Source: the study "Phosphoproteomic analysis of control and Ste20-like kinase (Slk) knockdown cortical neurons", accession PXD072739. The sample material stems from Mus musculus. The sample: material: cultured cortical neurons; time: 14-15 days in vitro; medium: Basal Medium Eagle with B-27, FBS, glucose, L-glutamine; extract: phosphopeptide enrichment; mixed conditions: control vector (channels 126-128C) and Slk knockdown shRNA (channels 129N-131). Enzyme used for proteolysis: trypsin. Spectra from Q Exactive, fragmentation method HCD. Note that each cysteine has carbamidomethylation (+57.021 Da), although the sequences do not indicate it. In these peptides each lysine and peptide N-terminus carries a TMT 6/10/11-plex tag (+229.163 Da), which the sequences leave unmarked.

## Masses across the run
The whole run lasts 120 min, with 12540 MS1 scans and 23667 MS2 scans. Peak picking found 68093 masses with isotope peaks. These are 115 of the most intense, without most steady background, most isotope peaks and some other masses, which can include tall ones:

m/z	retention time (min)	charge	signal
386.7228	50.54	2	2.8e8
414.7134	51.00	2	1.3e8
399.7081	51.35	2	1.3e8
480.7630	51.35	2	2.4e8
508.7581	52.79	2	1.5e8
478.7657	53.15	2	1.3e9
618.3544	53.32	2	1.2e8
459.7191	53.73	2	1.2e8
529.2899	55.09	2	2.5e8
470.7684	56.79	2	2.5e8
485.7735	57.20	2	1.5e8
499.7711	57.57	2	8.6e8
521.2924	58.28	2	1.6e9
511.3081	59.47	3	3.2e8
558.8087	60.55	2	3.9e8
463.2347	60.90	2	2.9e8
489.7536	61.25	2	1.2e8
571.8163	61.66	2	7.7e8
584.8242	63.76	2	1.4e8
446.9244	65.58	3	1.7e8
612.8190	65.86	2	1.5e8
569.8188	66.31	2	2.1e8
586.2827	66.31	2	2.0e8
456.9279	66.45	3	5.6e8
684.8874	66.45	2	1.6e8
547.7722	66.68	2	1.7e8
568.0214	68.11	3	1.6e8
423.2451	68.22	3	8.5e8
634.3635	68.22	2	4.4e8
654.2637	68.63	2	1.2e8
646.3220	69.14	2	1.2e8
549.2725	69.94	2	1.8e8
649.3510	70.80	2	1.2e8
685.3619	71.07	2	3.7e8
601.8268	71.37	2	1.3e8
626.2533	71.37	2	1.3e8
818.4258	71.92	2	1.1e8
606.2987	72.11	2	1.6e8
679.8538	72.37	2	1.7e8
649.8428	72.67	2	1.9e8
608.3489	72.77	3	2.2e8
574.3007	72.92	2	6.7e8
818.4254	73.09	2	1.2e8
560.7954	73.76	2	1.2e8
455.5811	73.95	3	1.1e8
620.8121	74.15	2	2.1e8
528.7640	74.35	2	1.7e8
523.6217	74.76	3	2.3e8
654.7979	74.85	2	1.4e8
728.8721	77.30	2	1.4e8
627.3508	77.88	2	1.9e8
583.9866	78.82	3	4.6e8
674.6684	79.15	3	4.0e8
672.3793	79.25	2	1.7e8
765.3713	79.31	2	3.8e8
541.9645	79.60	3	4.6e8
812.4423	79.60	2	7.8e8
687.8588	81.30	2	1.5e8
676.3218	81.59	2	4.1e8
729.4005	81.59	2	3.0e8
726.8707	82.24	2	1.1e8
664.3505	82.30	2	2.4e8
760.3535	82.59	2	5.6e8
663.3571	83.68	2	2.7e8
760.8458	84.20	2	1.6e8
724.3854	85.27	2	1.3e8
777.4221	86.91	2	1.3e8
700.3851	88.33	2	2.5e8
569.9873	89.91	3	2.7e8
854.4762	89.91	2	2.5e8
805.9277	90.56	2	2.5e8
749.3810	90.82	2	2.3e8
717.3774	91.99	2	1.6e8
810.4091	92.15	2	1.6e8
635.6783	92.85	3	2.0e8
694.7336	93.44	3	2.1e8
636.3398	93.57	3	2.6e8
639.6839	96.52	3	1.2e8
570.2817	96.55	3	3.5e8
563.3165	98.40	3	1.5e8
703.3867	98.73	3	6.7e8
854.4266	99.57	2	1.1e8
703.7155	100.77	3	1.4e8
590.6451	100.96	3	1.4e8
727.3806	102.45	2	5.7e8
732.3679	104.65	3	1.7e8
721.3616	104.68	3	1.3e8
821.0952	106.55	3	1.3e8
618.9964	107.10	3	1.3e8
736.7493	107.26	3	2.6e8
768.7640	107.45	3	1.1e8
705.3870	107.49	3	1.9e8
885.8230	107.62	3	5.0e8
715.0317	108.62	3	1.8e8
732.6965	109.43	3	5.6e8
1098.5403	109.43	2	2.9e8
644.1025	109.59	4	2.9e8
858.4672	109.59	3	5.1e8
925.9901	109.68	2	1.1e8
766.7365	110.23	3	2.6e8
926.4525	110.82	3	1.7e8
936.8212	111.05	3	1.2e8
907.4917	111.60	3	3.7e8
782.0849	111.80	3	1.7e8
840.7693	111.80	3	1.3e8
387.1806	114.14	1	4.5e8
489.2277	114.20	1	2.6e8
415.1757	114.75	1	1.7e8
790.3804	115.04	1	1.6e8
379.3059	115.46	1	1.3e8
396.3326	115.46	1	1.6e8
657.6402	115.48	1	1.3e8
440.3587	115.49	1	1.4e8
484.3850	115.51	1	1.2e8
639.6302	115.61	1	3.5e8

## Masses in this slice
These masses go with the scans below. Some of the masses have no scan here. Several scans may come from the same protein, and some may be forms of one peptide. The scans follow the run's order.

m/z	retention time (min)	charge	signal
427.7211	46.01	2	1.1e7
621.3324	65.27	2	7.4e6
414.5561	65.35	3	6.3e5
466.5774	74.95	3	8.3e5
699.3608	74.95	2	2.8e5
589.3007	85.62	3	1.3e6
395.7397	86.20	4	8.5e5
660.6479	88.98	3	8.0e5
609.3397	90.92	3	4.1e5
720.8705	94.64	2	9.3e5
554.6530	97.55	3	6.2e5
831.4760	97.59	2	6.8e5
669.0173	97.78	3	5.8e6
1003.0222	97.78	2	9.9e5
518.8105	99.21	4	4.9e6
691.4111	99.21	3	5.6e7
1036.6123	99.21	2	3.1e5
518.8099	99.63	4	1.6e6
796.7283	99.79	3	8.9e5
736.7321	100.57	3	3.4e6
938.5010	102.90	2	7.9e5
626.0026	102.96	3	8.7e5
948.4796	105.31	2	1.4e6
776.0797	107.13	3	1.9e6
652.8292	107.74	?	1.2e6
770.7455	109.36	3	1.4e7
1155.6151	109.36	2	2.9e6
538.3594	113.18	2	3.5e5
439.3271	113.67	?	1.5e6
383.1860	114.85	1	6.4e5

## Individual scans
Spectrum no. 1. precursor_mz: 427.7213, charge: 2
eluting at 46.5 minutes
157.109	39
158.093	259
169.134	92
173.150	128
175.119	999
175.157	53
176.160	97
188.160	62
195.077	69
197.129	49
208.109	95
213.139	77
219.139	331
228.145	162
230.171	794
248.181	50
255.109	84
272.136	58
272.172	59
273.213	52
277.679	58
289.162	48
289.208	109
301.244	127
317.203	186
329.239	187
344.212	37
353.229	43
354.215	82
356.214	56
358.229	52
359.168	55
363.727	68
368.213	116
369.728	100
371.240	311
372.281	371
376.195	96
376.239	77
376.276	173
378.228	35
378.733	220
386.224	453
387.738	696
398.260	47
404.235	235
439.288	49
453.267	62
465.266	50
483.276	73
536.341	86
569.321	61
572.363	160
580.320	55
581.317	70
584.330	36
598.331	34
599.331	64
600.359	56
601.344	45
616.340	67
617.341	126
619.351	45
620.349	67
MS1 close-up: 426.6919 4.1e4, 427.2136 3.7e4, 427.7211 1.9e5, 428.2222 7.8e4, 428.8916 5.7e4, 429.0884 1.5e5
Peptide candidates: no confident match

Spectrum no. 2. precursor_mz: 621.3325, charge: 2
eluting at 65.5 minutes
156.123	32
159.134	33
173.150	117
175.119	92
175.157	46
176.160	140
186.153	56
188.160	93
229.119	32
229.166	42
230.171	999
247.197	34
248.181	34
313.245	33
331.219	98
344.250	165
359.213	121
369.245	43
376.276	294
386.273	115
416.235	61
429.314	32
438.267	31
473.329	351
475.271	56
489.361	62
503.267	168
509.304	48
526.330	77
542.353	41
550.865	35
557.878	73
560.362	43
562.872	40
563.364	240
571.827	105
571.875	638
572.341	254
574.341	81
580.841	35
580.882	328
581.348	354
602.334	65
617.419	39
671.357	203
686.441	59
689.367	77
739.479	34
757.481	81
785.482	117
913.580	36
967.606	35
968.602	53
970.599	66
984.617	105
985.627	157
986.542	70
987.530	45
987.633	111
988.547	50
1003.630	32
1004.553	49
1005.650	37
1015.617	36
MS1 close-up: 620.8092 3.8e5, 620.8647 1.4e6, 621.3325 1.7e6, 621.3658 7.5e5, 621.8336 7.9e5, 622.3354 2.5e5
Peptide candidates: {"EGSVS[Phospho]PK": "near certain, 98%"}
Protein: Thioredoxin-related transmembrane protein 4 (Tmx4, Q8C0L0)
Peak annotations:
m/z 376.276: y1+ +K
m/z 473.329: y2+ +P
m/z 359.213: b1+ +E
m/z 416.235: b2+ +G
m/z 503.267: b3+ +S
m/z 602.334: b4+ +V
m/z 542.353: y3-H3PO4+
m/z 671.357: b5-H3PO4+
m/z 331.219: a1+
m/z 475.271: a3+
m/z 574.341: a4+
m/z 572.341: parent-H3PO4++
m/z 230.171: cleaved tag

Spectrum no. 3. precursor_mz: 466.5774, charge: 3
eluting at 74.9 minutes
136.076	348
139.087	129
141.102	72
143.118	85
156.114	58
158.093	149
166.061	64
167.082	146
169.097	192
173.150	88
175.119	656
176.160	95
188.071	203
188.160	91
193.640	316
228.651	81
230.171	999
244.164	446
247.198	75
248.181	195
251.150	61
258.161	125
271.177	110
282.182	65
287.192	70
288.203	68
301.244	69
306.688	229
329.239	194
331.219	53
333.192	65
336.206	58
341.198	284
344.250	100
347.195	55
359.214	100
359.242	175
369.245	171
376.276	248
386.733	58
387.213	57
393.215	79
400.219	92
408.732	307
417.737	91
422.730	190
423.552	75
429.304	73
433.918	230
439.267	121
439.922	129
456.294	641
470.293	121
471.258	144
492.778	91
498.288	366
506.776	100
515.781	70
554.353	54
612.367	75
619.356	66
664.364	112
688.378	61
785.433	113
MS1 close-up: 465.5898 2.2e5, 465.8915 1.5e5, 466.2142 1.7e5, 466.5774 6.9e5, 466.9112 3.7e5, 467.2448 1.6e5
Peptide candidates: {"REPS[Phospho]YPALR": "near certain, 99%"}
Protein: Apical junction component 1 homolog (Ajm1, A2AJA9)
Peak annotations:
m/z 175.119: y1+ +R
m/z 288.203: y2+ +L
m/z 359.242: y3+ +A
m/z 456.294: y4+ +P
m/z 228.651: y4++
m/z 619.356: y5+ +Y
m/z 193.640: b1++ +R
m/z 258.161: b2++ +E
m/z 612.367: b3+ +P
m/z 306.688: b3++
m/z 158.093: y1-NH3+
m/z 271.177: y2-NH3+
m/z 439.267: y4-NH3+
m/z 688.378: y6-H3PO4+
m/z 785.433: y7-H3PO4+
m/z 498.288: b2-NH3+
m/z 341.198: b4-H3PO4++
m/z 422.730: b5-H3PO4++
m/z 471.258: b6-H3PO4++
m/z 506.776: b7-H3PO4++
m/z 433.918: parent-H3PO4+++
m/z 141.102: PA-CO internal
m/z 169.097: PA internal
m/z 282.182: PAL internal
m/z 136.076: imm Y
m/z 230.171: cleaved tag

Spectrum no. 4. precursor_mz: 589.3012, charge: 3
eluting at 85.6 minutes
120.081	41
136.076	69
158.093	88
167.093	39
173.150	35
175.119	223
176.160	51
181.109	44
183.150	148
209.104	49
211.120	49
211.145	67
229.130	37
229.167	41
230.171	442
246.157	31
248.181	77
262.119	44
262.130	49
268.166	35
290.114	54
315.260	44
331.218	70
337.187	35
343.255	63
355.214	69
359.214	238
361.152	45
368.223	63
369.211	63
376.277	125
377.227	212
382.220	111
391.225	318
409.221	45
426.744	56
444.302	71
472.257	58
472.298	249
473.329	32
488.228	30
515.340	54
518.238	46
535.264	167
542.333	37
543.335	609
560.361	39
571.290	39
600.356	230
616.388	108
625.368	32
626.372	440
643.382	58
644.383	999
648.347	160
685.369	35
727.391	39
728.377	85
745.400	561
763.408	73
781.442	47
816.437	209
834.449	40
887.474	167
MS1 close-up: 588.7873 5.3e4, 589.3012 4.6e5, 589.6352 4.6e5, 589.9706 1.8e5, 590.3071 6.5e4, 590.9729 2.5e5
Peptide candidates: {"ELATHAAPLGS[Phospho]YAR": "near certain, 99%"}
Protein: Apical junction component 1 homolog (Ajm1, A2AJA9)
Peak annotations:
m/z 175.119: y1+ +R
m/z 246.157: y2+ +A
m/z 409.221: y3+ +Y
m/z 359.214: b1+ +E
m/z 472.298: b2+ +L
m/z 543.335: b3+ +A
m/z 644.383: b4+ +T
m/z 781.442: b5+ +H
m/z 391.225: b5++
m/z 426.744: b6++ +A
m/z 158.093: y1-NH3+
m/z 229.130: y2-NH3+
m/z 535.264: y5-H3PO4+
m/z 648.347: y6-H3PO4+
m/z 745.400: y7-H3PO4+
m/z 816.437: y8-H3PO4+
m/z 887.474: y9-H3PO4+
m/z 626.372: b4-H2O+
m/z 382.220: b5-H2O++
m/z 331.218: a1+
m/z 444.302: a2+
m/z 515.340: a3+
m/z 616.388: a4+
m/z 181.109: HA-CO internal
m/z 183.150: PL-CO internal
m/z 209.104: HA internal
m/z 211.145: PL internal
m/z 268.166: PLG internal
m/z 136.076: imm Y
m/z 230.171: cleaved tag

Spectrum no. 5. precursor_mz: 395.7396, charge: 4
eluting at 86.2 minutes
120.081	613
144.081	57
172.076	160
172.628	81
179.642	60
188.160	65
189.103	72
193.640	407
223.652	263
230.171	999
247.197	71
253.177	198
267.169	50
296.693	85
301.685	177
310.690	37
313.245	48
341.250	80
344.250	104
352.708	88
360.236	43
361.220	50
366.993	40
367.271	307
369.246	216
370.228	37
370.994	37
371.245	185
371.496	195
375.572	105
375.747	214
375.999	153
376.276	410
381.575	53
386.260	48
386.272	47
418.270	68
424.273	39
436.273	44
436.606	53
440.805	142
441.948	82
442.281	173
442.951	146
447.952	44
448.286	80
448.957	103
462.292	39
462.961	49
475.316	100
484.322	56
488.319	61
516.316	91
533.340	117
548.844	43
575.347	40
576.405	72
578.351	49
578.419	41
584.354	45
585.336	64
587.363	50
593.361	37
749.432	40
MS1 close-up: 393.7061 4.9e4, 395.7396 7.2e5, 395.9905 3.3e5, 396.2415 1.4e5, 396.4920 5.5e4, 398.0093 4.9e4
Peptide candidates: unidentified

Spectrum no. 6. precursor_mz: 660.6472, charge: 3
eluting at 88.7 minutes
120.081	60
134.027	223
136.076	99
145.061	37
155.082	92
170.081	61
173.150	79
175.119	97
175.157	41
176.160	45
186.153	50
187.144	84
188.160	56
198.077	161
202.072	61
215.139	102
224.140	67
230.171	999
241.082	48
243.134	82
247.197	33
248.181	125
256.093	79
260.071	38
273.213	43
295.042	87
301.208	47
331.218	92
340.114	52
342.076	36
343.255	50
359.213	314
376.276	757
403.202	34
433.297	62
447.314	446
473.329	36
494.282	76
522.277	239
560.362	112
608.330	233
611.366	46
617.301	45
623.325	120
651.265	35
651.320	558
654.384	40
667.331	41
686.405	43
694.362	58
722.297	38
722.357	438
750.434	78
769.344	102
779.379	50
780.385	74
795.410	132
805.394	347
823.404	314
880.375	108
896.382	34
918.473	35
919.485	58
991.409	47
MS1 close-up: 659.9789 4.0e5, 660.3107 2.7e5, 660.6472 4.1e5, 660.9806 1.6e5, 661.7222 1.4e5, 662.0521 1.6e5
Peptide candidates: unassigned

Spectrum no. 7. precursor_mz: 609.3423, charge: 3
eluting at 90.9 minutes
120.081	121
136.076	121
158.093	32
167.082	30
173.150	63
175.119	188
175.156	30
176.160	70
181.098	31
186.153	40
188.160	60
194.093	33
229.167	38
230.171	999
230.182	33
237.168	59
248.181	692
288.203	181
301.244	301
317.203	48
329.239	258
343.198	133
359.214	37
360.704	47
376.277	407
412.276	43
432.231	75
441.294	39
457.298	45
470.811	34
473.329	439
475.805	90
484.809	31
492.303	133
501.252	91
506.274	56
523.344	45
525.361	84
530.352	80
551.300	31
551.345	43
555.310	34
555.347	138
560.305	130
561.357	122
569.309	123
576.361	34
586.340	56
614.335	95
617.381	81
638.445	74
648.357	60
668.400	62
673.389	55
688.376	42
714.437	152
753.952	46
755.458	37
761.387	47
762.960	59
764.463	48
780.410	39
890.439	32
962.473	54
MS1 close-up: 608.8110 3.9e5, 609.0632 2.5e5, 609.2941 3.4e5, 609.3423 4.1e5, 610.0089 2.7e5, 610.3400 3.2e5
Peptide candidates: {"VM[Oxidation]LLSRS[Phospho]PSGPK": "likely, 70%", "VM[Oxidation]LLS[Phospho]RSPSGPK": "long shot, 30%"}
Protein: Receptor-type tyrosine-protein phosphatase epsilon (Ptpre, P49446)
Peak annotations under the best match:
m/z 376.277: y1+ +K
m/z 473.329: y2+ +P
m/z 237.168: y2++
m/z 530.352: y3+ +G
m/z 617.381: y4+ +S
m/z 714.437: y5+ +P
m/z 329.239: b1+ +V
m/z 412.276: b2-CH4SO+
m/z 525.361: b3-CH4SO+
m/z 638.445: b4-CH4SO+
m/z 301.244: a1+
m/z 230.171: cleaved tag

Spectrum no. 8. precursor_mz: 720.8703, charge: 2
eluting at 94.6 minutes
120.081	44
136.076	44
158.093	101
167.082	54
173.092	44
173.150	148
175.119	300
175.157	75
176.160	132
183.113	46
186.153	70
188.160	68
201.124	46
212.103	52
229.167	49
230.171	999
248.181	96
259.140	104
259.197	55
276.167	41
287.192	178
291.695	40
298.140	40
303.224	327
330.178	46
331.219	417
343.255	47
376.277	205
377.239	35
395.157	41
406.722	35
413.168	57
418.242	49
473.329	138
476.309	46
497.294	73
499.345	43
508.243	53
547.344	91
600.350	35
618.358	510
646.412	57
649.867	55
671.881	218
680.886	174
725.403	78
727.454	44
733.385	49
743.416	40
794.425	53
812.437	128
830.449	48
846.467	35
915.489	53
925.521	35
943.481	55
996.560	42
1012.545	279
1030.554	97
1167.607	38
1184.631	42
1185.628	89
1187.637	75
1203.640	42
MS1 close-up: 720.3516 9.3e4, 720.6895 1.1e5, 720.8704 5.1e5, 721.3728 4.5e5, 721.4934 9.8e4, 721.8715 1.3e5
Peptide candidates: {"TPS[Phospho]LDSIAATR": "near certain, 98%"}
Protein: Angiomotin-like protein 2 (Amotl2, Q8K371)
Peak annotations:
m/z 175.119: y1+ +R
m/z 276.167: y2+ +T
m/z 418.242: y4+ +AA
m/z 618.358: y6+ +SI
m/z 733.385: y7+ +D
m/z 846.467: y8+ +L
m/z 331.219: b1+ +T
m/z 158.093: y1-NH3+
m/z 259.140: y2-NH3+
m/z 330.178: y3-NH3+
m/z 600.350: y6-H2O+
m/z 915.489: y9-H3PO4+
m/z 1012.545: y10-H3PO4+
m/z 497.294: b3-H3PO4+
m/z 725.403: b5-H3PO4+
m/z 812.437: b6-H3PO4+
m/z 925.521: b7-H3PO4+
m/z 996.560: b8-H3PO4+
m/z 303.224: a1+
m/z 671.881: parent-H3PO4++
m/z 173.092: AT internal
m/z 183.113: SI-H2O internal
m/z 201.124: SI internal
m/z 230.171: cleaved tag

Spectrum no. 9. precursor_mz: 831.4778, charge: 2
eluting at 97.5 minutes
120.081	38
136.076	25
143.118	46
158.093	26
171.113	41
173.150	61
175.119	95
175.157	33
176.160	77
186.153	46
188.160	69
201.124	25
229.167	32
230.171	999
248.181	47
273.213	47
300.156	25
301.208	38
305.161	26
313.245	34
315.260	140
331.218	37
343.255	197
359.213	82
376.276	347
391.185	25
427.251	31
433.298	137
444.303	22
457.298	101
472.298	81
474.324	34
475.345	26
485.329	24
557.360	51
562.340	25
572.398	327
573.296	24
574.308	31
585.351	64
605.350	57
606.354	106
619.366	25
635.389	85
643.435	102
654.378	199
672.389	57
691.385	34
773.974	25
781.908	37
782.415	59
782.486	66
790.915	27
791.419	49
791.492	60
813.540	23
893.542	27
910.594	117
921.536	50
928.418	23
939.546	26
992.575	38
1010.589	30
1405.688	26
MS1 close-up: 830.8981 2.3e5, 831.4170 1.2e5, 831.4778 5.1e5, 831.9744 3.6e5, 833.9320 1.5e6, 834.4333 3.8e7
Peptide candidates: {"LNQS[Phospho]PGLAPVK": "near certain, 99%"}
Protein: Activity-dependent neuroprotector homeobox protein (Adnp, Q9Z103)
Peak annotations:
m/z 376.276: y1+ +K
m/z 475.345: y2+ +V
m/z 572.398: y3+ +P
m/z 643.435: y4+ +A
m/z 813.540: y6+ +GL
m/z 910.594: y7+ +P
m/z 343.255: b1+ +L
m/z 457.298: b2+ +N
m/z 585.351: b3+ +Q
m/z 654.378: b4-H3PO4+
m/z 921.536: b7-H3PO4+
m/z 992.575: b8-H3PO4+
m/z 315.260: a1+
m/z 557.360: a3+
m/z 782.486: parent-H3PO4++
m/z 230.171: cleaved tag

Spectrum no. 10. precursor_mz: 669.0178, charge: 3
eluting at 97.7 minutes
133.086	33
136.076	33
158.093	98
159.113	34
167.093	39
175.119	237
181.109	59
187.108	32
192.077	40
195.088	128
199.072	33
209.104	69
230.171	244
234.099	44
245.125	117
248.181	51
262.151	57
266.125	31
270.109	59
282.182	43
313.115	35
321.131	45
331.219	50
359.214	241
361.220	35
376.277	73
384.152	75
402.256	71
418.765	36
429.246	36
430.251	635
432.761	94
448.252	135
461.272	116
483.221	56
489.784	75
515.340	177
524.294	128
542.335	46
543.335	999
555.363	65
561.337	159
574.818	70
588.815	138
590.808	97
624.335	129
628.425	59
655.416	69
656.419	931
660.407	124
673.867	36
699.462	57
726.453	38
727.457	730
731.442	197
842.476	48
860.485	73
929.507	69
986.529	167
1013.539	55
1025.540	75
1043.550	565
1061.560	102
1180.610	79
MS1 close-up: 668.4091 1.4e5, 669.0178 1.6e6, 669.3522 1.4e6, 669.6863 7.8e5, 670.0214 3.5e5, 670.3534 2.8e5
Peptide candidates: {"EAILAHGGS[Phospho]EAVLSVSR": "near certain, 99%"}
Protein: Semaphorin-6B (Sema6b, O54951)
Peak annotations:
m/z 175.119: y1+ +R
m/z 262.151: y2+ +S
m/z 361.220: y3+ +V
m/z 448.252: y4+ +S
m/z 561.337: y5+ +L
m/z 660.407: y6+ +V
m/z 731.442: y7+ +A
m/z 860.485: y8+ +E
m/z 359.214: b1+ +E
m/z 430.251: b2+ +A
m/z 543.335: b3+ +I
m/z 656.419: b4+ +L
m/z 727.457: b5+ +A
m/z 432.761: b6++ +H
m/z 461.272: b7++ +G
m/z 489.784: b8++ +G
m/z 158.093: y1-NH3+
m/z 245.125: y2-NH3+
m/z 842.476: y8-H2O+
m/z 929.507: y9-H3PO4+
m/z 986.529: y10-H3PO4+
m/z 1043.550: y11-H3PO4+
m/z 1180.610: y12-H3PO4+
m/z 590.808: y12-H3PO4++
m/z 524.294: b9-H3PO4++
m/z 588.815: b10-H3PO4++
m/z 624.335: b11-H3PO4++
m/z 673.867: b12-H3PO4++
m/z 331.219: a1+
m/z 402.256: a2+
m/z 515.340: a3+
m/z 628.425: a4+
m/z 699.462: a5+
m/z 159.113: SV-CO internal
m/z 167.093: HG-CO internal
m/z 181.109: AH-CO internal
m/z 187.108: SV internal
m/z 195.088: HG internal
m/z 209.104: AH internal
m/z 266.125: AHG internal
m/z 230.171: cleaved tag

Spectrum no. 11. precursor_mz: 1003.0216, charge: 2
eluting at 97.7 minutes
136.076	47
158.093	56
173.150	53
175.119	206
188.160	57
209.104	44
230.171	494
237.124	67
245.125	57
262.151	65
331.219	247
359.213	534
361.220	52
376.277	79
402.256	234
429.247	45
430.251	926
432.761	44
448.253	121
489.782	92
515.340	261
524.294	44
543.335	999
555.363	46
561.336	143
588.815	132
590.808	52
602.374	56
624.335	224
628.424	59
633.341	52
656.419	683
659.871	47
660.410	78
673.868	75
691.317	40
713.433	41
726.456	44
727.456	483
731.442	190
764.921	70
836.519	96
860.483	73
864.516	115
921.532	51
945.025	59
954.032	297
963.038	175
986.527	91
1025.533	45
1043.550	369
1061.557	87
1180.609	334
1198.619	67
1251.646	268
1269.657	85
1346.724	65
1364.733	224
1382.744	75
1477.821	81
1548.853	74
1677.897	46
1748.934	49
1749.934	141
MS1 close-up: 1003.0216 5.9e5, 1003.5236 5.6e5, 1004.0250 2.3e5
The same neutral mass as scan 10, in a different charge state and at about the same time. Shared peaks include that scan's y1+, y2+, y3+, y4+, y5+, y6+, y7+ and y8+.
Peptide candidates: {"EAILAHGGS[Phospho]EAVLSVSR": "near certain, 99%"}
Protein: Semaphorin-6B (Sema6b, O54951)
Peak annotations:
m/z 175.119: y1+ +R
m/z 262.151: y2+ +S
m/z 361.220: y3+ +V
m/z 448.253: y4+ +S
m/z 561.336: y5+ +L
m/z 660.410: y6+ +V
m/z 731.442: y7+ +A
m/z 860.483: y8+ +E
m/z 359.213: b1+ +E
m/z 430.251: b2+ +A
m/z 543.335: b3+ +I
m/z 656.419: b4+ +L
m/z 727.456: b5+ +A
m/z 864.516: b6+ +H
m/z 921.532: b7+ +G
m/z 489.782: b8++ +G
m/z 158.093: y1-NH3+
m/z 245.125: y2-NH3+
m/z 713.433: y7-H2O+
m/z 986.527: y10-H3PO4+
m/z 1043.550: y11-H3PO4+
m/z 1180.609: y12-H3PO4+
m/z 590.808: y12-H3PO4++
m/z 1251.646: y13-H3PO4+
m/z 1364.733: y14-H3PO4+
m/z 1477.821: y15-H3PO4+
m/z 1548.853: y16-H3PO4+
m/z 524.294: b9-H3PO4++
m/z 588.815: b10-H3PO4++
m/z 624.335: b11-H3PO4++
m/z 1346.724: b12-H3PO4+
m/z 673.868: b12-H3PO4++
m/z 331.219: a1+
m/z 402.256: a2+
m/z 515.340: a3+
m/z 628.424: a4+
m/z 836.519: a6+
m/z 954.032: parent-H3PO4++
m/z 209.104: AH internal
m/z 230.171: cleaved tag

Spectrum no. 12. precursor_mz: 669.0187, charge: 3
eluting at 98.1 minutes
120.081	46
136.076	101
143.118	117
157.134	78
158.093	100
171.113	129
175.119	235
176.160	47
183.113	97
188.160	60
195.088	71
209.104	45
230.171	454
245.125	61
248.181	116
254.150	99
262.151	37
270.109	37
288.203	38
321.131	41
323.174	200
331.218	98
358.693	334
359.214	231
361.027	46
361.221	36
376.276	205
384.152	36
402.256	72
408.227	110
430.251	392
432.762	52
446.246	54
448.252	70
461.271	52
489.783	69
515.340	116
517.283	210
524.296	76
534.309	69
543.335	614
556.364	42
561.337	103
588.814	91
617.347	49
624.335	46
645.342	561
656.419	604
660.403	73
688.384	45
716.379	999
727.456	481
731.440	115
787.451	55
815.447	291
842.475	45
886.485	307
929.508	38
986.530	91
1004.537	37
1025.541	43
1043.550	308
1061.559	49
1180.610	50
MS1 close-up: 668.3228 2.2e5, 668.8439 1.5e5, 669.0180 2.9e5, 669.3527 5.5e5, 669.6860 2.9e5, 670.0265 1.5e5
Same precursor as scan 10 and at about the same time. Shared peaks include scan 10's b8++, y1+, y2+, y3+, y4+, y5+, y6+ and y7+.
Peptide candidates: {"EAILAHGGS[Phospho]EAVLSVSR": "near certain, 99%"}
Protein: Semaphorin-6B (Sema6b, O54951)
Peak annotations:
m/z 175.119: y1+ +R
m/z 262.151: y2+ +S
m/z 361.221: y3+ +V
m/z 448.252: y4+ +S
m/z 561.337: y5+ +L
m/z 660.403: y6+ +V
m/z 731.440: y7+ +A
m/z 359.214: b1+ +E
m/z 430.251: b2+ +A
m/z 543.335: b3+ +I
m/z 656.419: b4+ +L
m/z 727.456: b5+ +A
m/z 432.762: b6++ +H
m/z 461.271: b7++ +G
m/z 489.783: b8++ +G
m/z 158.093: y1-NH3+
m/z 245.125: y2-NH3+
m/z 842.475: y8-H2O+
m/z 929.508: y9-H3PO4+
m/z 986.530: y10-H3PO4+
m/z 1043.550: y11-H3PO4+
m/z 1180.610: y12-H3PO4+
m/z 524.296: b9-H3PO4++
m/z 588.814: b10-H3PO4++
m/z 624.335: b11-H3PO4++
m/z 331.218: a1+
m/z 402.256: a2+
m/z 515.340: a3+
m/z 143.118: AV-CO internal
m/z 171.113: AV internal
m/z 195.088: HG internal
m/z 209.104: AH internal
m/z 230.171: cleaved tag

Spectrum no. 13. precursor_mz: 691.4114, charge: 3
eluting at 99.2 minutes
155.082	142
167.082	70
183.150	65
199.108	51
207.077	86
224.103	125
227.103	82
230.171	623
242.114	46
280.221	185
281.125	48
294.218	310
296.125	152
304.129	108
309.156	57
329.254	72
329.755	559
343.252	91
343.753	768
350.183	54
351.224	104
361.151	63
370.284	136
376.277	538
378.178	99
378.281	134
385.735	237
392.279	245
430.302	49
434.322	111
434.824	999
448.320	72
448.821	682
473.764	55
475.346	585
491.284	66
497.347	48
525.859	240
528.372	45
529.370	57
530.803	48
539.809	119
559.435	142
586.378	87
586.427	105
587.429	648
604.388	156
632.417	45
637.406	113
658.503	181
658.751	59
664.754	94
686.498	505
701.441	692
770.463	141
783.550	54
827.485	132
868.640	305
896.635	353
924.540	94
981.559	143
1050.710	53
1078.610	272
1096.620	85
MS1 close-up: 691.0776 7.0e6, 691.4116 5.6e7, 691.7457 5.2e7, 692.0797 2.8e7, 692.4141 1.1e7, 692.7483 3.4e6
Peptide candidates: {"KVPLPGPGS[Phospho]PEVK": "near certain, 99%"}
Protein: Caskin-1 (Caskin1, Q6P9K8)
Peak annotations:
m/z 376.277: y1+ +K
m/z 475.346: y2+ +V
m/z 604.388: y3+ +E
m/z 701.441: y4+ +P
m/z 351.224: y4++
m/z 587.429: b1+ +K
m/z 294.218: b1++
m/z 686.498: b2+ +V
m/z 343.753: b2++
m/z 783.550: b3+ +P
m/z 392.279: b3++
m/z 896.635: b4+ +L
m/z 448.821: b4++
m/z 497.347: b5++ +P
m/z 1050.710: b6+ +G
m/z 525.859: b6++
m/z 586.378: y3-H2O+
m/z 770.463: y5-H3PO4+
m/z 385.735: y5-H3PO4++
m/z 827.485: y6-H3PO4+
m/z 924.540: y7-H3PO4+
m/z 981.559: y8-H3PO4+
m/z 491.284: y8-H3PO4++
m/z 1078.610: y9-H3PO4+
m/z 539.809: y9-H3PO4++
m/z 637.406: b9-H3PO4++
m/z 559.435: a1+
m/z 658.503: a2+
m/z 868.640: a4+
m/z 658.751: parent-H3PO4+++
m/z 155.082: PG internal
m/z 199.108: PE-CO internal
m/z 227.103: PE internal
m/z 309.156: PGPG internal
m/z 230.171: cleaved tag

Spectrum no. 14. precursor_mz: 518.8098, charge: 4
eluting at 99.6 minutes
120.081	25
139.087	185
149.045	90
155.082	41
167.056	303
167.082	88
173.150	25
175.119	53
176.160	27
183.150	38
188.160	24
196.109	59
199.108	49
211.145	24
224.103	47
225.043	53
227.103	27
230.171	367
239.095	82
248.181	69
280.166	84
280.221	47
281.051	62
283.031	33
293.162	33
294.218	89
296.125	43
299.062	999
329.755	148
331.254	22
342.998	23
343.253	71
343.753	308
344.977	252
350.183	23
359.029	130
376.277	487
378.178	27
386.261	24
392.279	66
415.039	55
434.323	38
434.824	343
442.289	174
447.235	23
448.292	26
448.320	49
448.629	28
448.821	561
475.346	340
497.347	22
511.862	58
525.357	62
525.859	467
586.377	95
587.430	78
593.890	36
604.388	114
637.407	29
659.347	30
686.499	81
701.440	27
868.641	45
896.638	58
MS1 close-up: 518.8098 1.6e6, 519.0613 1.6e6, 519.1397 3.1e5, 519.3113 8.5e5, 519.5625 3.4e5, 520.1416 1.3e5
Same neutral mass as scan 13, in a different charge state and at about the same time. Shared peaks include scan 13's b4+, b4++, b5++, b6++, y1+, y2+, y3+ and y4+.
Peptide candidates: {"KVPLPGPGS[Phospho]PEVK": "near certain, 99%"}
Protein: Caskin-1 (Caskin1, Q6P9K8)
Peak annotations:
m/z 376.277: y1+ +K
m/z 475.346: y2+ +V
m/z 604.388: y3+ +E
m/z 701.440: y4+ +P
m/z 587.430: b1+ +K
m/z 294.218: b1++
m/z 686.499: b2+ +V
m/z 343.753: b2++
m/z 392.279: b3++ +P
m/z 896.638: b4+ +L
m/z 448.821: b4++
m/z 497.347: b5++ +P
m/z 525.859: b6++ +G
m/z 586.377: y3-H2O+
m/z 593.890: b8-H2O++
m/z 637.407: b9-H3PO4++
m/z 868.641: a4+
m/z 230.171: cleaved tag

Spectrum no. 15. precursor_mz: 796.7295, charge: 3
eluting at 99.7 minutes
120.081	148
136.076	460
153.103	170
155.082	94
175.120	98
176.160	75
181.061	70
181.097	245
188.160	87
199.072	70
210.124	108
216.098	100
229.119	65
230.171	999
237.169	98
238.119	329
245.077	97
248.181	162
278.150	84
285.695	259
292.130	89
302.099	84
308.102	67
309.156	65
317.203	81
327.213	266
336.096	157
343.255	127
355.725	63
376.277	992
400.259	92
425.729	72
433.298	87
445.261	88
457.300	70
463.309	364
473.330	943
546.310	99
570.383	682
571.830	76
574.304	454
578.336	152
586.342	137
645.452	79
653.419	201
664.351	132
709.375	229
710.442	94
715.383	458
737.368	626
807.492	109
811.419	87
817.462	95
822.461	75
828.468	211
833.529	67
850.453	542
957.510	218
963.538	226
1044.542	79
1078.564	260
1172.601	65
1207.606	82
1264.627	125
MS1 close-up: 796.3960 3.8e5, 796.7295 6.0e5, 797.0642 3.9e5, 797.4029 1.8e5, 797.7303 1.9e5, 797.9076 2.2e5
Peptide candidates: {"SQEYLLDEGM[Oxidation]APGT[Phospho]PPK picked at isotope +1": "near certain, 99%"}
Protein: Caskin-1 (Caskin1, Q6P9K8)
Peak annotations:
m/z 376.277: y1+ +K
m/z 473.330: y2+ +P
m/z 237.169: y2++
m/z 570.383: y3+ +P
m/z 285.695: y3++
m/z 317.203: b1+ +S
m/z 445.261: b2+ +Q
m/z 574.304: b3+ +E
m/z 737.368: b4+ +Y
m/z 850.453: b5+ +L
m/z 963.538: b6+ +L
m/z 1078.564: b7+ +D
m/z 1207.606: b8+ +E
m/z 1264.627: b9+ +G
m/z 653.419: y4-H3PO4+
m/z 327.213: y4-H3PO4++
m/z 710.442: y5-H3PO4+
m/z 355.725: y5-H3PO4++
m/z 807.492: y6-H3PO4+
m/z 546.310: a3+
m/z 709.375: a4+
m/z 822.461: a5+
m/z 155.082: PG internal
m/z 229.119: LD internal
m/z 245.077: DE internal
m/z 302.099: DEG internal
m/z 336.096: PGT[Phospho] internal
m/z 136.076: imm Y
m/z 230.171: cleaved tag

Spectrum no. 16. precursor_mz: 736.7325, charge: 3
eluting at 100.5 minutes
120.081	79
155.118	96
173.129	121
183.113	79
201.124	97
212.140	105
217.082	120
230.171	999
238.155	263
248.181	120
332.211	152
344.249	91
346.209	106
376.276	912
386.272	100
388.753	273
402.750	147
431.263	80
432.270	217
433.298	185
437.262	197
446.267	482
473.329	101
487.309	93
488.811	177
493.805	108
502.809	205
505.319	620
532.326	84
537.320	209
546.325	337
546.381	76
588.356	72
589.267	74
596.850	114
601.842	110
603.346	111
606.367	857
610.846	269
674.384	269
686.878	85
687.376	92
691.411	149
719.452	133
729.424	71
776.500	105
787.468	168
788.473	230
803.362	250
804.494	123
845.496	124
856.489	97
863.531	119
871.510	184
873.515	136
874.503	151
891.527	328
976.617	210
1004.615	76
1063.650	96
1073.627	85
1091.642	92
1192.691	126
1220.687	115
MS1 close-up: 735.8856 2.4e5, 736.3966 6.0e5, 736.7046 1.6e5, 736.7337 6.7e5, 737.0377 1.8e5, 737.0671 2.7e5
Peptide candidates: {"RYAALSLSETS[Phospho]LTEK picked at isotope +1": "very likely, 85%", "RYAALSLSET[Phospho]SLTEK picked at isotope +1": "long shot, 15%"}
Protein: Apical junction component 1 homolog (Ajm1, A2AJA9)
Peak annotations under the best match:
m/z 376.276: y1+ +K
m/z 505.319: y2+ +E
m/z 606.367: y3+ +T
m/z 719.452: y4+ +L
m/z 386.272: b1+ +R
m/z 691.411: b4+ +YAA
m/z 346.209: b4++
m/z 804.494: b5+ +L
m/z 402.750: b5++
m/z 891.527: b6+ +S
m/z 446.267: b6++
m/z 1004.615: b7+ +L
m/z 502.809: b7++
m/z 1091.642: b8+ +S
m/z 546.325: b8++
m/z 1220.687: b9+ +E
m/z 610.846: b9++
m/z 487.309: y2-H2O+
m/z 588.356: y3-H2O+
m/z 788.473: y5-H3PO4+
m/z 603.346: b3-NH3+
m/z 674.384: b4-NH3+
m/z 787.468: b5-NH3+
m/z 873.515: b6-H2O+
m/z 874.503: b6-NH3+
m/z 437.262: b6-H2O++
m/z 493.805: b7-H2O++
m/z 1073.627: b8-H2O+
m/z 537.320: b8-H2O++
m/z 601.842: b9-H2O++
m/z 776.500: a5+
m/z 863.531: a6+
m/z 976.617: a7+
m/z 1063.650: a8+
m/z 1192.691: a9+
m/z 173.129: LS-CO internal
m/z 183.113: LS-H2O internal
m/z 201.124: LS internal
m/z 217.082: SE internal
m/z 230.171: cleaved tag

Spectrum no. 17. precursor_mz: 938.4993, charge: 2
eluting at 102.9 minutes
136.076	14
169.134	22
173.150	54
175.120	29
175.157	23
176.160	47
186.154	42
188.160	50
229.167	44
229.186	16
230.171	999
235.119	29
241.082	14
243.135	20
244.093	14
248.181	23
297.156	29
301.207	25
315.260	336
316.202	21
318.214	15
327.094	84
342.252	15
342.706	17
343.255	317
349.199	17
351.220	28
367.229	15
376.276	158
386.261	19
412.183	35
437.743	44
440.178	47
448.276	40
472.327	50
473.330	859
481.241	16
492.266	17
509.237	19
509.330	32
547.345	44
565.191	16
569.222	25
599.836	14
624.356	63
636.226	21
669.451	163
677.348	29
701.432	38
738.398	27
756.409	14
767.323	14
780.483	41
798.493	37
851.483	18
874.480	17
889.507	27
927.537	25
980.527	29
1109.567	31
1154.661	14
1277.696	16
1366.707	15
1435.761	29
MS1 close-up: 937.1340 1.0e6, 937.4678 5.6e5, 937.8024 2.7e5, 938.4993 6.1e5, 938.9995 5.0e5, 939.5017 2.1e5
Peptide candidates: {"IPS[Phospho]DNLEEPVPK": "near certain, 99%"}
Protein: Activity-dependent neuroprotector homeobox protein (Adnp, Q9Z103)
Peak annotations:
m/z 376.276: y1+ +K
m/z 473.330: y2+ +P
m/z 669.451: y4+ +PV
m/z 798.493: y5+ +E
m/z 927.537: y6+ +E
m/z 1154.661: y8+ +NL
m/z 343.255: b1+ +I
m/z 780.483: y5-H2O+
m/z 1435.761: y11-H3PO4+
m/z 509.330: b3-H3PO4+
m/z 624.356: b4-H3PO4+
m/z 738.398: b5-H3PO4+
m/z 851.483: b6-H3PO4+
m/z 980.527: b7-H3PO4+
m/z 1109.567: b8-H3PO4+
m/z 315.260: a1+
m/z 889.507: parent-H3PO4++
m/z 243.135: LE internal
m/z 230.171: cleaved tag

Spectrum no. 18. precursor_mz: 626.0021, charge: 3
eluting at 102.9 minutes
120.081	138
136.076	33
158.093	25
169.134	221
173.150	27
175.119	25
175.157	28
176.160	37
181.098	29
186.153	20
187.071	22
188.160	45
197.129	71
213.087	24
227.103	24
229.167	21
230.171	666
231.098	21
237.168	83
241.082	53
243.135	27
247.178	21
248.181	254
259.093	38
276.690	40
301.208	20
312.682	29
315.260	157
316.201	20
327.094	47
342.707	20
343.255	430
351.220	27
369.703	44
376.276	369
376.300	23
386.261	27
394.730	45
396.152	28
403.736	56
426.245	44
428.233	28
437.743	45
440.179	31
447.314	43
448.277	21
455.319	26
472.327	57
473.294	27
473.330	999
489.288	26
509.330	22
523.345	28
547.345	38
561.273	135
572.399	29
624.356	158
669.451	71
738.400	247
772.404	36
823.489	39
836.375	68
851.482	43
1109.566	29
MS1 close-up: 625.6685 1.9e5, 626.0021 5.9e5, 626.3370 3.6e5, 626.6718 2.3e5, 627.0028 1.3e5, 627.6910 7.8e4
Same neutral mass as scan 17, in a different charge state and at about the same time. The peaks in common include scan 17's b1+, y1+, y2+ and y4+.
Peptide candidates: {"IPS[Phospho]DNLEEPVPK": "near certain, 99%"}
Protein: Activity-dependent neuroprotector homeobox protein (Adnp, Q9Z103)
Peak annotations:
m/z 376.276: y1+ +K
m/z 473.330: y2+ +P
m/z 237.168: y2++
m/z 572.399: y3+ +V
m/z 669.451: y4+ +P
m/z 343.255: b1+ +I
m/z 836.375: b5+
m/z 455.319: y2-H2O+
m/z 509.330: b3-H3PO4+
m/z 624.356: b4-H3PO4+
m/z 738.400: b5-H3PO4+
m/z 851.482: b6-H3PO4+
m/z 1109.566: b8-H3PO4+
m/z 315.260: a1+
m/z 169.134: PV-CO internal
m/z 197.129: PV internal
m/z 227.103: EP internal
m/z 231.098: EE-CO internal
m/z 241.082: EE-H2O internal
m/z 243.135: LE internal
m/z 259.093: EE internal
m/z 230.171: cleaved tag

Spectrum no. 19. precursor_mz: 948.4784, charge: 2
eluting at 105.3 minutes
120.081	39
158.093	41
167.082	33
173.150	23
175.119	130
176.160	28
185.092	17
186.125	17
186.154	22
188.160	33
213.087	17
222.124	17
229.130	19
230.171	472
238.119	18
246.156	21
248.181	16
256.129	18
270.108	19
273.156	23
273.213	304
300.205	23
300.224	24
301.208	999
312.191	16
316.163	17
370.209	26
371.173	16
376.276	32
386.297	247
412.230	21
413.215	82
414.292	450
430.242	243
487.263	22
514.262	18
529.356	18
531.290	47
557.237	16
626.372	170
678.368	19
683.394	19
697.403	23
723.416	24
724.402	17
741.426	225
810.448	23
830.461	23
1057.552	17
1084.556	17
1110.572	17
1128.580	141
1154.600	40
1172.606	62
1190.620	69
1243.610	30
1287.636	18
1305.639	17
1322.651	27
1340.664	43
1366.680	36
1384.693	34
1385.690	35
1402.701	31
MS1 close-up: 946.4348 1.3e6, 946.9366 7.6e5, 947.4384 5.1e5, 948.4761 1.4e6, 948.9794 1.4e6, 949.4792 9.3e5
Peptide candidates: {"AIPN[Deamidated]GFGT[Phospho]SPLTPSAR": "likely, 80%"}
Protein: Nuclear distribution protein nudE-like 1 (Ndel1, Q9ERR1), if the peptide is right
Peak annotations:
m/z 175.119: y1+ +R
m/z 246.156: y2+ +A
m/z 430.242: y4+ +PS
m/z 531.290: y5+ +T
m/z 741.426: y7+ +PL
m/z 301.208: b1+ +A
m/z 414.292: b2+ +I
m/z 626.372: b4+ +PN[Deamidated]
m/z 683.394: b5+ +G
m/z 830.461: b6+ +F
m/z 158.093: y1-NH3+
m/z 229.130: y2-NH3+
m/z 316.163: y3-NH3+
m/z 412.230: y4-H2O+
m/z 413.215: y4-NH3+
m/z 514.262: y5-NH3+
m/z 723.416: y7-H2O+
m/z 724.402: y7-NH3+
m/z 810.448: y8-H2O+
m/z 1172.606: y12-H3PO4+
m/z 1287.636: y13-H3PO4+
m/z 1384.693: y14-H3PO4+
m/z 1057.552: b9-H3PO4+
m/z 1154.600: b10-H3PO4+
m/z 273.213: a1+
m/z 386.297: a2+
m/z 167.082: SP-H2O internal
m/z 185.092: SP internal
m/z 213.087: PN[Deamidated] internal
m/z 238.119: PSA-H2O internal
m/z 256.129: PSA internal
m/z 270.108: PN[Deamidated]G internal
m/z 312.191: PLT internal
m/z 120.081: imm F
m/z 230.171: cleaved tag
m/z 1385.690: y14-H3PO4+ 13C

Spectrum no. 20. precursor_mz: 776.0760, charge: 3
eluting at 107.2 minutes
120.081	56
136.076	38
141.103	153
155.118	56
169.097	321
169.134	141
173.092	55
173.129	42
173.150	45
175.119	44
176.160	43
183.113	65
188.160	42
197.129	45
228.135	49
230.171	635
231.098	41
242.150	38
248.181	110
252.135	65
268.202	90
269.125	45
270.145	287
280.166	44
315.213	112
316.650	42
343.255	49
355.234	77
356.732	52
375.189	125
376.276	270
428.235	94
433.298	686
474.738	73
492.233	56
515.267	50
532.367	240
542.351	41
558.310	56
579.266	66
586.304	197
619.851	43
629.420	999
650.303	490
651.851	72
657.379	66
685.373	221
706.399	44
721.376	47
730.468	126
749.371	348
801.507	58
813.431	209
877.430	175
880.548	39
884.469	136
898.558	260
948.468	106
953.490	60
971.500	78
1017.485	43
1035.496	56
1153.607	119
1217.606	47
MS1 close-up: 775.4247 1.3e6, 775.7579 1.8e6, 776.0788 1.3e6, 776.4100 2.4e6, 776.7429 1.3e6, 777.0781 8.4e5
Peptide candidates: {"M[Oxidation]DSAVQASLS[Phospho]LPATPVGK": "very likely, 90%", "M[Oxidation]DSAVQAS[Phospho]LSLPATPVGK": "long shot, 10%"}
Protein: Nuclear distribution protein nudE-like 1 (Ndel1, Q9ERR1)
Peak annotations under the best match:
m/z 376.276: y1+ +K
m/z 433.298: y2+ +G
m/z 532.367: y3+ +V
m/z 629.420: y4+ +P
m/z 315.213: y4++
m/z 730.468: y5+ +T
m/z 801.507: y6+ +A
m/z 898.558: y7+ +P
m/z 492.233: b2+ +M[Oxidation]D
m/z 579.266: b3+ +S
m/z 650.303: b4+ +A
m/z 749.371: b5+ +V
m/z 877.430: b6+ +Q
m/z 948.468: b7+ +A
m/z 1035.496: b8+ +S
m/z 356.732: y5-H2O++
m/z 880.548: y7-H2O+
m/z 428.235: b2-CH4SO+
m/z 515.267: b3-CH4SO+
m/z 586.304: b4-CH4SO+
m/z 685.373: b5-CH4SO+
m/z 813.431: b6-CH4SO+
m/z 884.469: b7-CH4SO+
m/z 971.500: b8-CH4SO+
m/z 1017.485: b8-H2O+
m/z 1217.606: b10-H3PO4+
m/z 721.376: a5+
m/z 141.103: PA-CO internal
m/z 169.097: PA internal
m/z 169.134: PV-CO internal
m/z 173.092: AT internal
m/z 197.129: PV internal
m/z 228.135: VQ internal
m/z 252.135: PAT-H2O internal
m/z 270.145: PAT internal
m/z 230.171: cleaved tag

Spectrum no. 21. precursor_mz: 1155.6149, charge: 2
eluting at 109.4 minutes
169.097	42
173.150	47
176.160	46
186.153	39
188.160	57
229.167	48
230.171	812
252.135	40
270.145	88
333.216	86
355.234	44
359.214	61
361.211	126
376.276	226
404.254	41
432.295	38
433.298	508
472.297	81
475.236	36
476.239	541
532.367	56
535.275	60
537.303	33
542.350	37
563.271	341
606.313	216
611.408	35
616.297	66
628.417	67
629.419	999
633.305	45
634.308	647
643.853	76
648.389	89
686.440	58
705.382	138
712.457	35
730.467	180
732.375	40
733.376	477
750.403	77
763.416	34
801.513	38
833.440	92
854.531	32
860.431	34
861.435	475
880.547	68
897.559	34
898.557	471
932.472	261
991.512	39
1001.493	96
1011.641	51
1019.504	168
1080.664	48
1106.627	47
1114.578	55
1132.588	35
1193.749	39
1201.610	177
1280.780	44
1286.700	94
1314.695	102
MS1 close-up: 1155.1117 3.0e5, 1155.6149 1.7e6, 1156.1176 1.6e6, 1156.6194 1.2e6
Compared with scan 20, the neutral mass is about 15.99 Da lighter. Recurring here: scan 20's y1+, y2+, y3+, y4+, y5+ and y7+. Moved by the same mass: that scan's b2+ to 476.239, b3+ to 563.271, b4+ to 634.308, b5+ to 733.376, b6+ to 861.435.
Peptide candidates: {"MDSAVQASLS[Phospho]LPATPVGK": "near certain, 99%"}
Protein: Nuclear distribution protein nudE-like 1 (Ndel1, Q9ERR1)
Peak annotations:
m/z 376.276: y1+ +K
m/z 433.298: y2+ +G
m/z 532.367: y3+ +V
m/z 629.419: y4+ +P
m/z 730.467: y5+ +T
m/z 898.557: y7+ +PA
m/z 1011.641: y8+ +L
m/z 361.211: b1+ +M
m/z 476.239: b2+ +D
m/z 563.271: b3+ +S
m/z 634.308: b4+ +A
m/z 733.376: b5+ +V
m/z 861.435: b6+ +Q
m/z 932.472: b7+ +A
m/z 1019.504: b8+ +S
m/z 1132.588: b9+ +L
m/z 611.408: y4-H2O+
m/z 712.457: y5-H2O+
m/z 880.547: y7-H2O+
m/z 1080.664: y9-H3PO4+
m/z 1193.749: y10-H3PO4+
m/z 1280.780: y11-H3PO4+
m/z 616.297: b4-H2O+
m/z 1001.493: b8-H2O+
m/z 1114.578: b9-H2O+
m/z 1201.610: b10-H3PO4+
m/z 1314.695: b11-H3PO4+
m/z 333.216: a1+
m/z 535.275: a3+
m/z 606.313: a4+
m/z 705.382: a5+
m/z 833.440: a6+
m/z 991.512: a8+
m/z 1106.627: parent-H3PO4++
m/z 169.097: PA internal
m/z 252.135: PAT-H2O internal
m/z 270.145: PAT internal
m/z 230.171: cleaved tag

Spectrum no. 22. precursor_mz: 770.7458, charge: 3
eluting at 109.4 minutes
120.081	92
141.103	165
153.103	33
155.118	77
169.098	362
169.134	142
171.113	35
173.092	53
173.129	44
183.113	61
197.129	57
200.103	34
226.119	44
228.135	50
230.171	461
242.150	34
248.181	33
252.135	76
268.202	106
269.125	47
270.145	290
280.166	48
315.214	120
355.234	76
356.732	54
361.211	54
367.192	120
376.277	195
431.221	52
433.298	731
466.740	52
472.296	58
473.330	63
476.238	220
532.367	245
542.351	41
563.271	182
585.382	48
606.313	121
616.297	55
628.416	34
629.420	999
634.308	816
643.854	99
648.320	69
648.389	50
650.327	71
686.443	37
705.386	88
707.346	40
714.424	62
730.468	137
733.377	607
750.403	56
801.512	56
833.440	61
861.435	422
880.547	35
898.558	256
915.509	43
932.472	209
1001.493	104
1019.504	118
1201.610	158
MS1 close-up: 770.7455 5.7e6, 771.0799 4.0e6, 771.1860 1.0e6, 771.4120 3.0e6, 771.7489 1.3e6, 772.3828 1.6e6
The same neutral mass as scan 21, at another charge and at about the same time. Shared peaks include scan 21's b7+, b8+, y1+, y2+, y3+, y4+, y5+ and y7+.
Peptide candidates: {"MDSAVQASLS[Phospho]LPATPVGK": "very likely, 95%"}
Protein: Nuclear distribution protein nudE-like 1 (Ndel1, Q9ERR1)
Peak annotations:
m/z 376.277: y1+ +K
m/z 433.298: y2+ +G
m/z 532.367: y3+ +V
m/z 629.420: y4+ +P
m/z 315.214: y4++
m/z 730.468: y5+ +T
m/z 801.512: y6+ +A
m/z 898.558: y7+ +P
m/z 361.211: b1+ +M
m/z 476.238: b2+ +D
m/z 563.271: b3+ +S
m/z 634.308: b4+ +A
m/z 733.377: b5+ +V
m/z 861.435: b6+ +Q
m/z 932.472: b7+ +A
m/z 1019.504: b8+ +S
m/z 356.732: y5-H2O++
m/z 880.547: y7-H2O+
m/z 616.297: b4-H2O+
m/z 1001.493: b8-H2O+
m/z 1201.610: b10-H3PO4+
m/z 606.313: a4+
m/z 705.386: a5+
m/z 833.440: a6+
m/z 141.103: PA-CO internal
m/z 169.098: PA internal
m/z 169.134: PV-CO internal
m/z 171.113: AV internal
m/z 173.092: AT internal
m/z 197.129: PV internal
m/z 200.103: QA internal
m/z 228.135: VQ internal
m/z 252.135: PAT-H2O internal
m/z 270.145: PAT internal
m/z 230.171: cleaved tag

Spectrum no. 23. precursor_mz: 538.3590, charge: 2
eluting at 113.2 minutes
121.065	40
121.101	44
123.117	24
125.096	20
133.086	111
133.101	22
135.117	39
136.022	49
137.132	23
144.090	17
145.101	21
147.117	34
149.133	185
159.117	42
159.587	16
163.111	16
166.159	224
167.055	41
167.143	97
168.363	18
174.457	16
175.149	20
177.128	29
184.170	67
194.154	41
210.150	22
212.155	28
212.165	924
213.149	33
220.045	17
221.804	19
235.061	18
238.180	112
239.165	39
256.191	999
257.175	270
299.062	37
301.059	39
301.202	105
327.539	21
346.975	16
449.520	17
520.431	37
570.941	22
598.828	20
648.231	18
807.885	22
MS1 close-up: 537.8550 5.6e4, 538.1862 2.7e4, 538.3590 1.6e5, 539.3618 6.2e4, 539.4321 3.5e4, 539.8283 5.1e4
Peptide candidates: none found

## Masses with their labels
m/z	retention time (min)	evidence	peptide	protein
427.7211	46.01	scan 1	not assigned	-
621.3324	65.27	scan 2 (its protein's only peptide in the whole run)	EGSVS[Phospho]PK	Tmx4 (rests on one peptide)
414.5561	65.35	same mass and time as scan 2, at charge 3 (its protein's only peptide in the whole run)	EGSVS[Phospho]PK	Tmx4 (rests on one peptide)
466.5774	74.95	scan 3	REPS[Phospho]YPALR	Ajm1
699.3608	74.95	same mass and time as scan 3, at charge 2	REPS[Phospho]YPALR	Ajm1
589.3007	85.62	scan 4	ELATHAAPLGS[Phospho]YAR	Ajm1
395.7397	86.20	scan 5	not assigned	-
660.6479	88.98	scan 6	not assigned	-
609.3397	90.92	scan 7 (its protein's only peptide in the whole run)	VM[Oxidation]LLSRS[Phospho]PSGPK (site uncertain)	Ptpre (rests on one peptide)
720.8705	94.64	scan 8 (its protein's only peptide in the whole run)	TPS[Phospho]LDSIAATR	Amotl2 (rests on one peptide)
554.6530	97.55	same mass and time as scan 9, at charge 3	LNQS[Phospho]PGLAPVK	Adnp
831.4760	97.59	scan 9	LNQS[Phospho]PGLAPVK	Adnp
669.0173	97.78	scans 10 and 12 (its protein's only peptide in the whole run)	EAILAHGGS[Phospho]EAVLSVSR	Sema6b (rests on one peptide)
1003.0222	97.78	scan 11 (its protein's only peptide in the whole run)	EAILAHGGS[Phospho]EAVLSVSR	Sema6b (rests on one peptide)
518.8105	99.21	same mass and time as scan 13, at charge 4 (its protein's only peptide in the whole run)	KVPLPGPGS[Phospho]PEVK	Caskin1 (rests on one peptide)
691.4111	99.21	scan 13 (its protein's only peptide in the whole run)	KVPLPGPGS[Phospho]PEVK	Caskin1 (rests on one peptide)
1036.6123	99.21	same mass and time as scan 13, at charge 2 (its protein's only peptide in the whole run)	KVPLPGPGS[Phospho]PEVK	Caskin1 (rests on one peptide)
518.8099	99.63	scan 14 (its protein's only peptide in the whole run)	KVPLPGPGS[Phospho]PEVK	Caskin1 (rests on one peptide)
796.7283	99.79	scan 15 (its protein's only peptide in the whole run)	SQEYLLDEGM[Oxidation]APGT[Phospho]PPK picked at isotope +1	Caskin1 (rests on one peptide)
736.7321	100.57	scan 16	RYAALSLSETS[Phospho]LTEK picked at isotope +1 (site uncertain)	Ajm1
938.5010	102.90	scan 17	IPS[Phospho]DNLEEPVPK	Adnp
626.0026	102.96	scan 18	IPS[Phospho]DNLEEPVPK	Adnp
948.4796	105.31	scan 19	AIPN[Deamidated]GFGT[Phospho]SPLTPSAR (uncertain)	Ndel1, if the peptide is right
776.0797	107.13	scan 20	M[Oxidation]DSAVQASLS[Phospho]LPATPVGK (site uncertain)	Ndel1
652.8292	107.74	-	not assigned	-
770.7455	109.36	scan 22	MDSAVQASLS[Phospho]LPATPVGK	Ndel1
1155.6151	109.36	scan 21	MDSAVQASLS[Phospho]LPATPVGK	Ndel1
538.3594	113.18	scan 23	not assigned	-
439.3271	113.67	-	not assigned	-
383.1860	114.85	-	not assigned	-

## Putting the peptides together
- Scans 3, 4 and 16: 3 peptides of Apical junction component 1 homolog (Ajm1, A2AJA9). These scans cover residues 132-140, 502-516 and 784-797 of its 974 residues.
- Scans 9, 17 and 18: 2 peptides of Activity-dependent neuroprotector homeobox protein (Adnp, Q9Z103). These scans cover residues 705-715 and 902-913 of its 1108 residues.
- Scans 13, 14 and 15: 2 peptides of Caskin-1 (Caskin1, Q6P9K8). These scans cover residues 728-744 and 1251-1263 of its 1431 residues.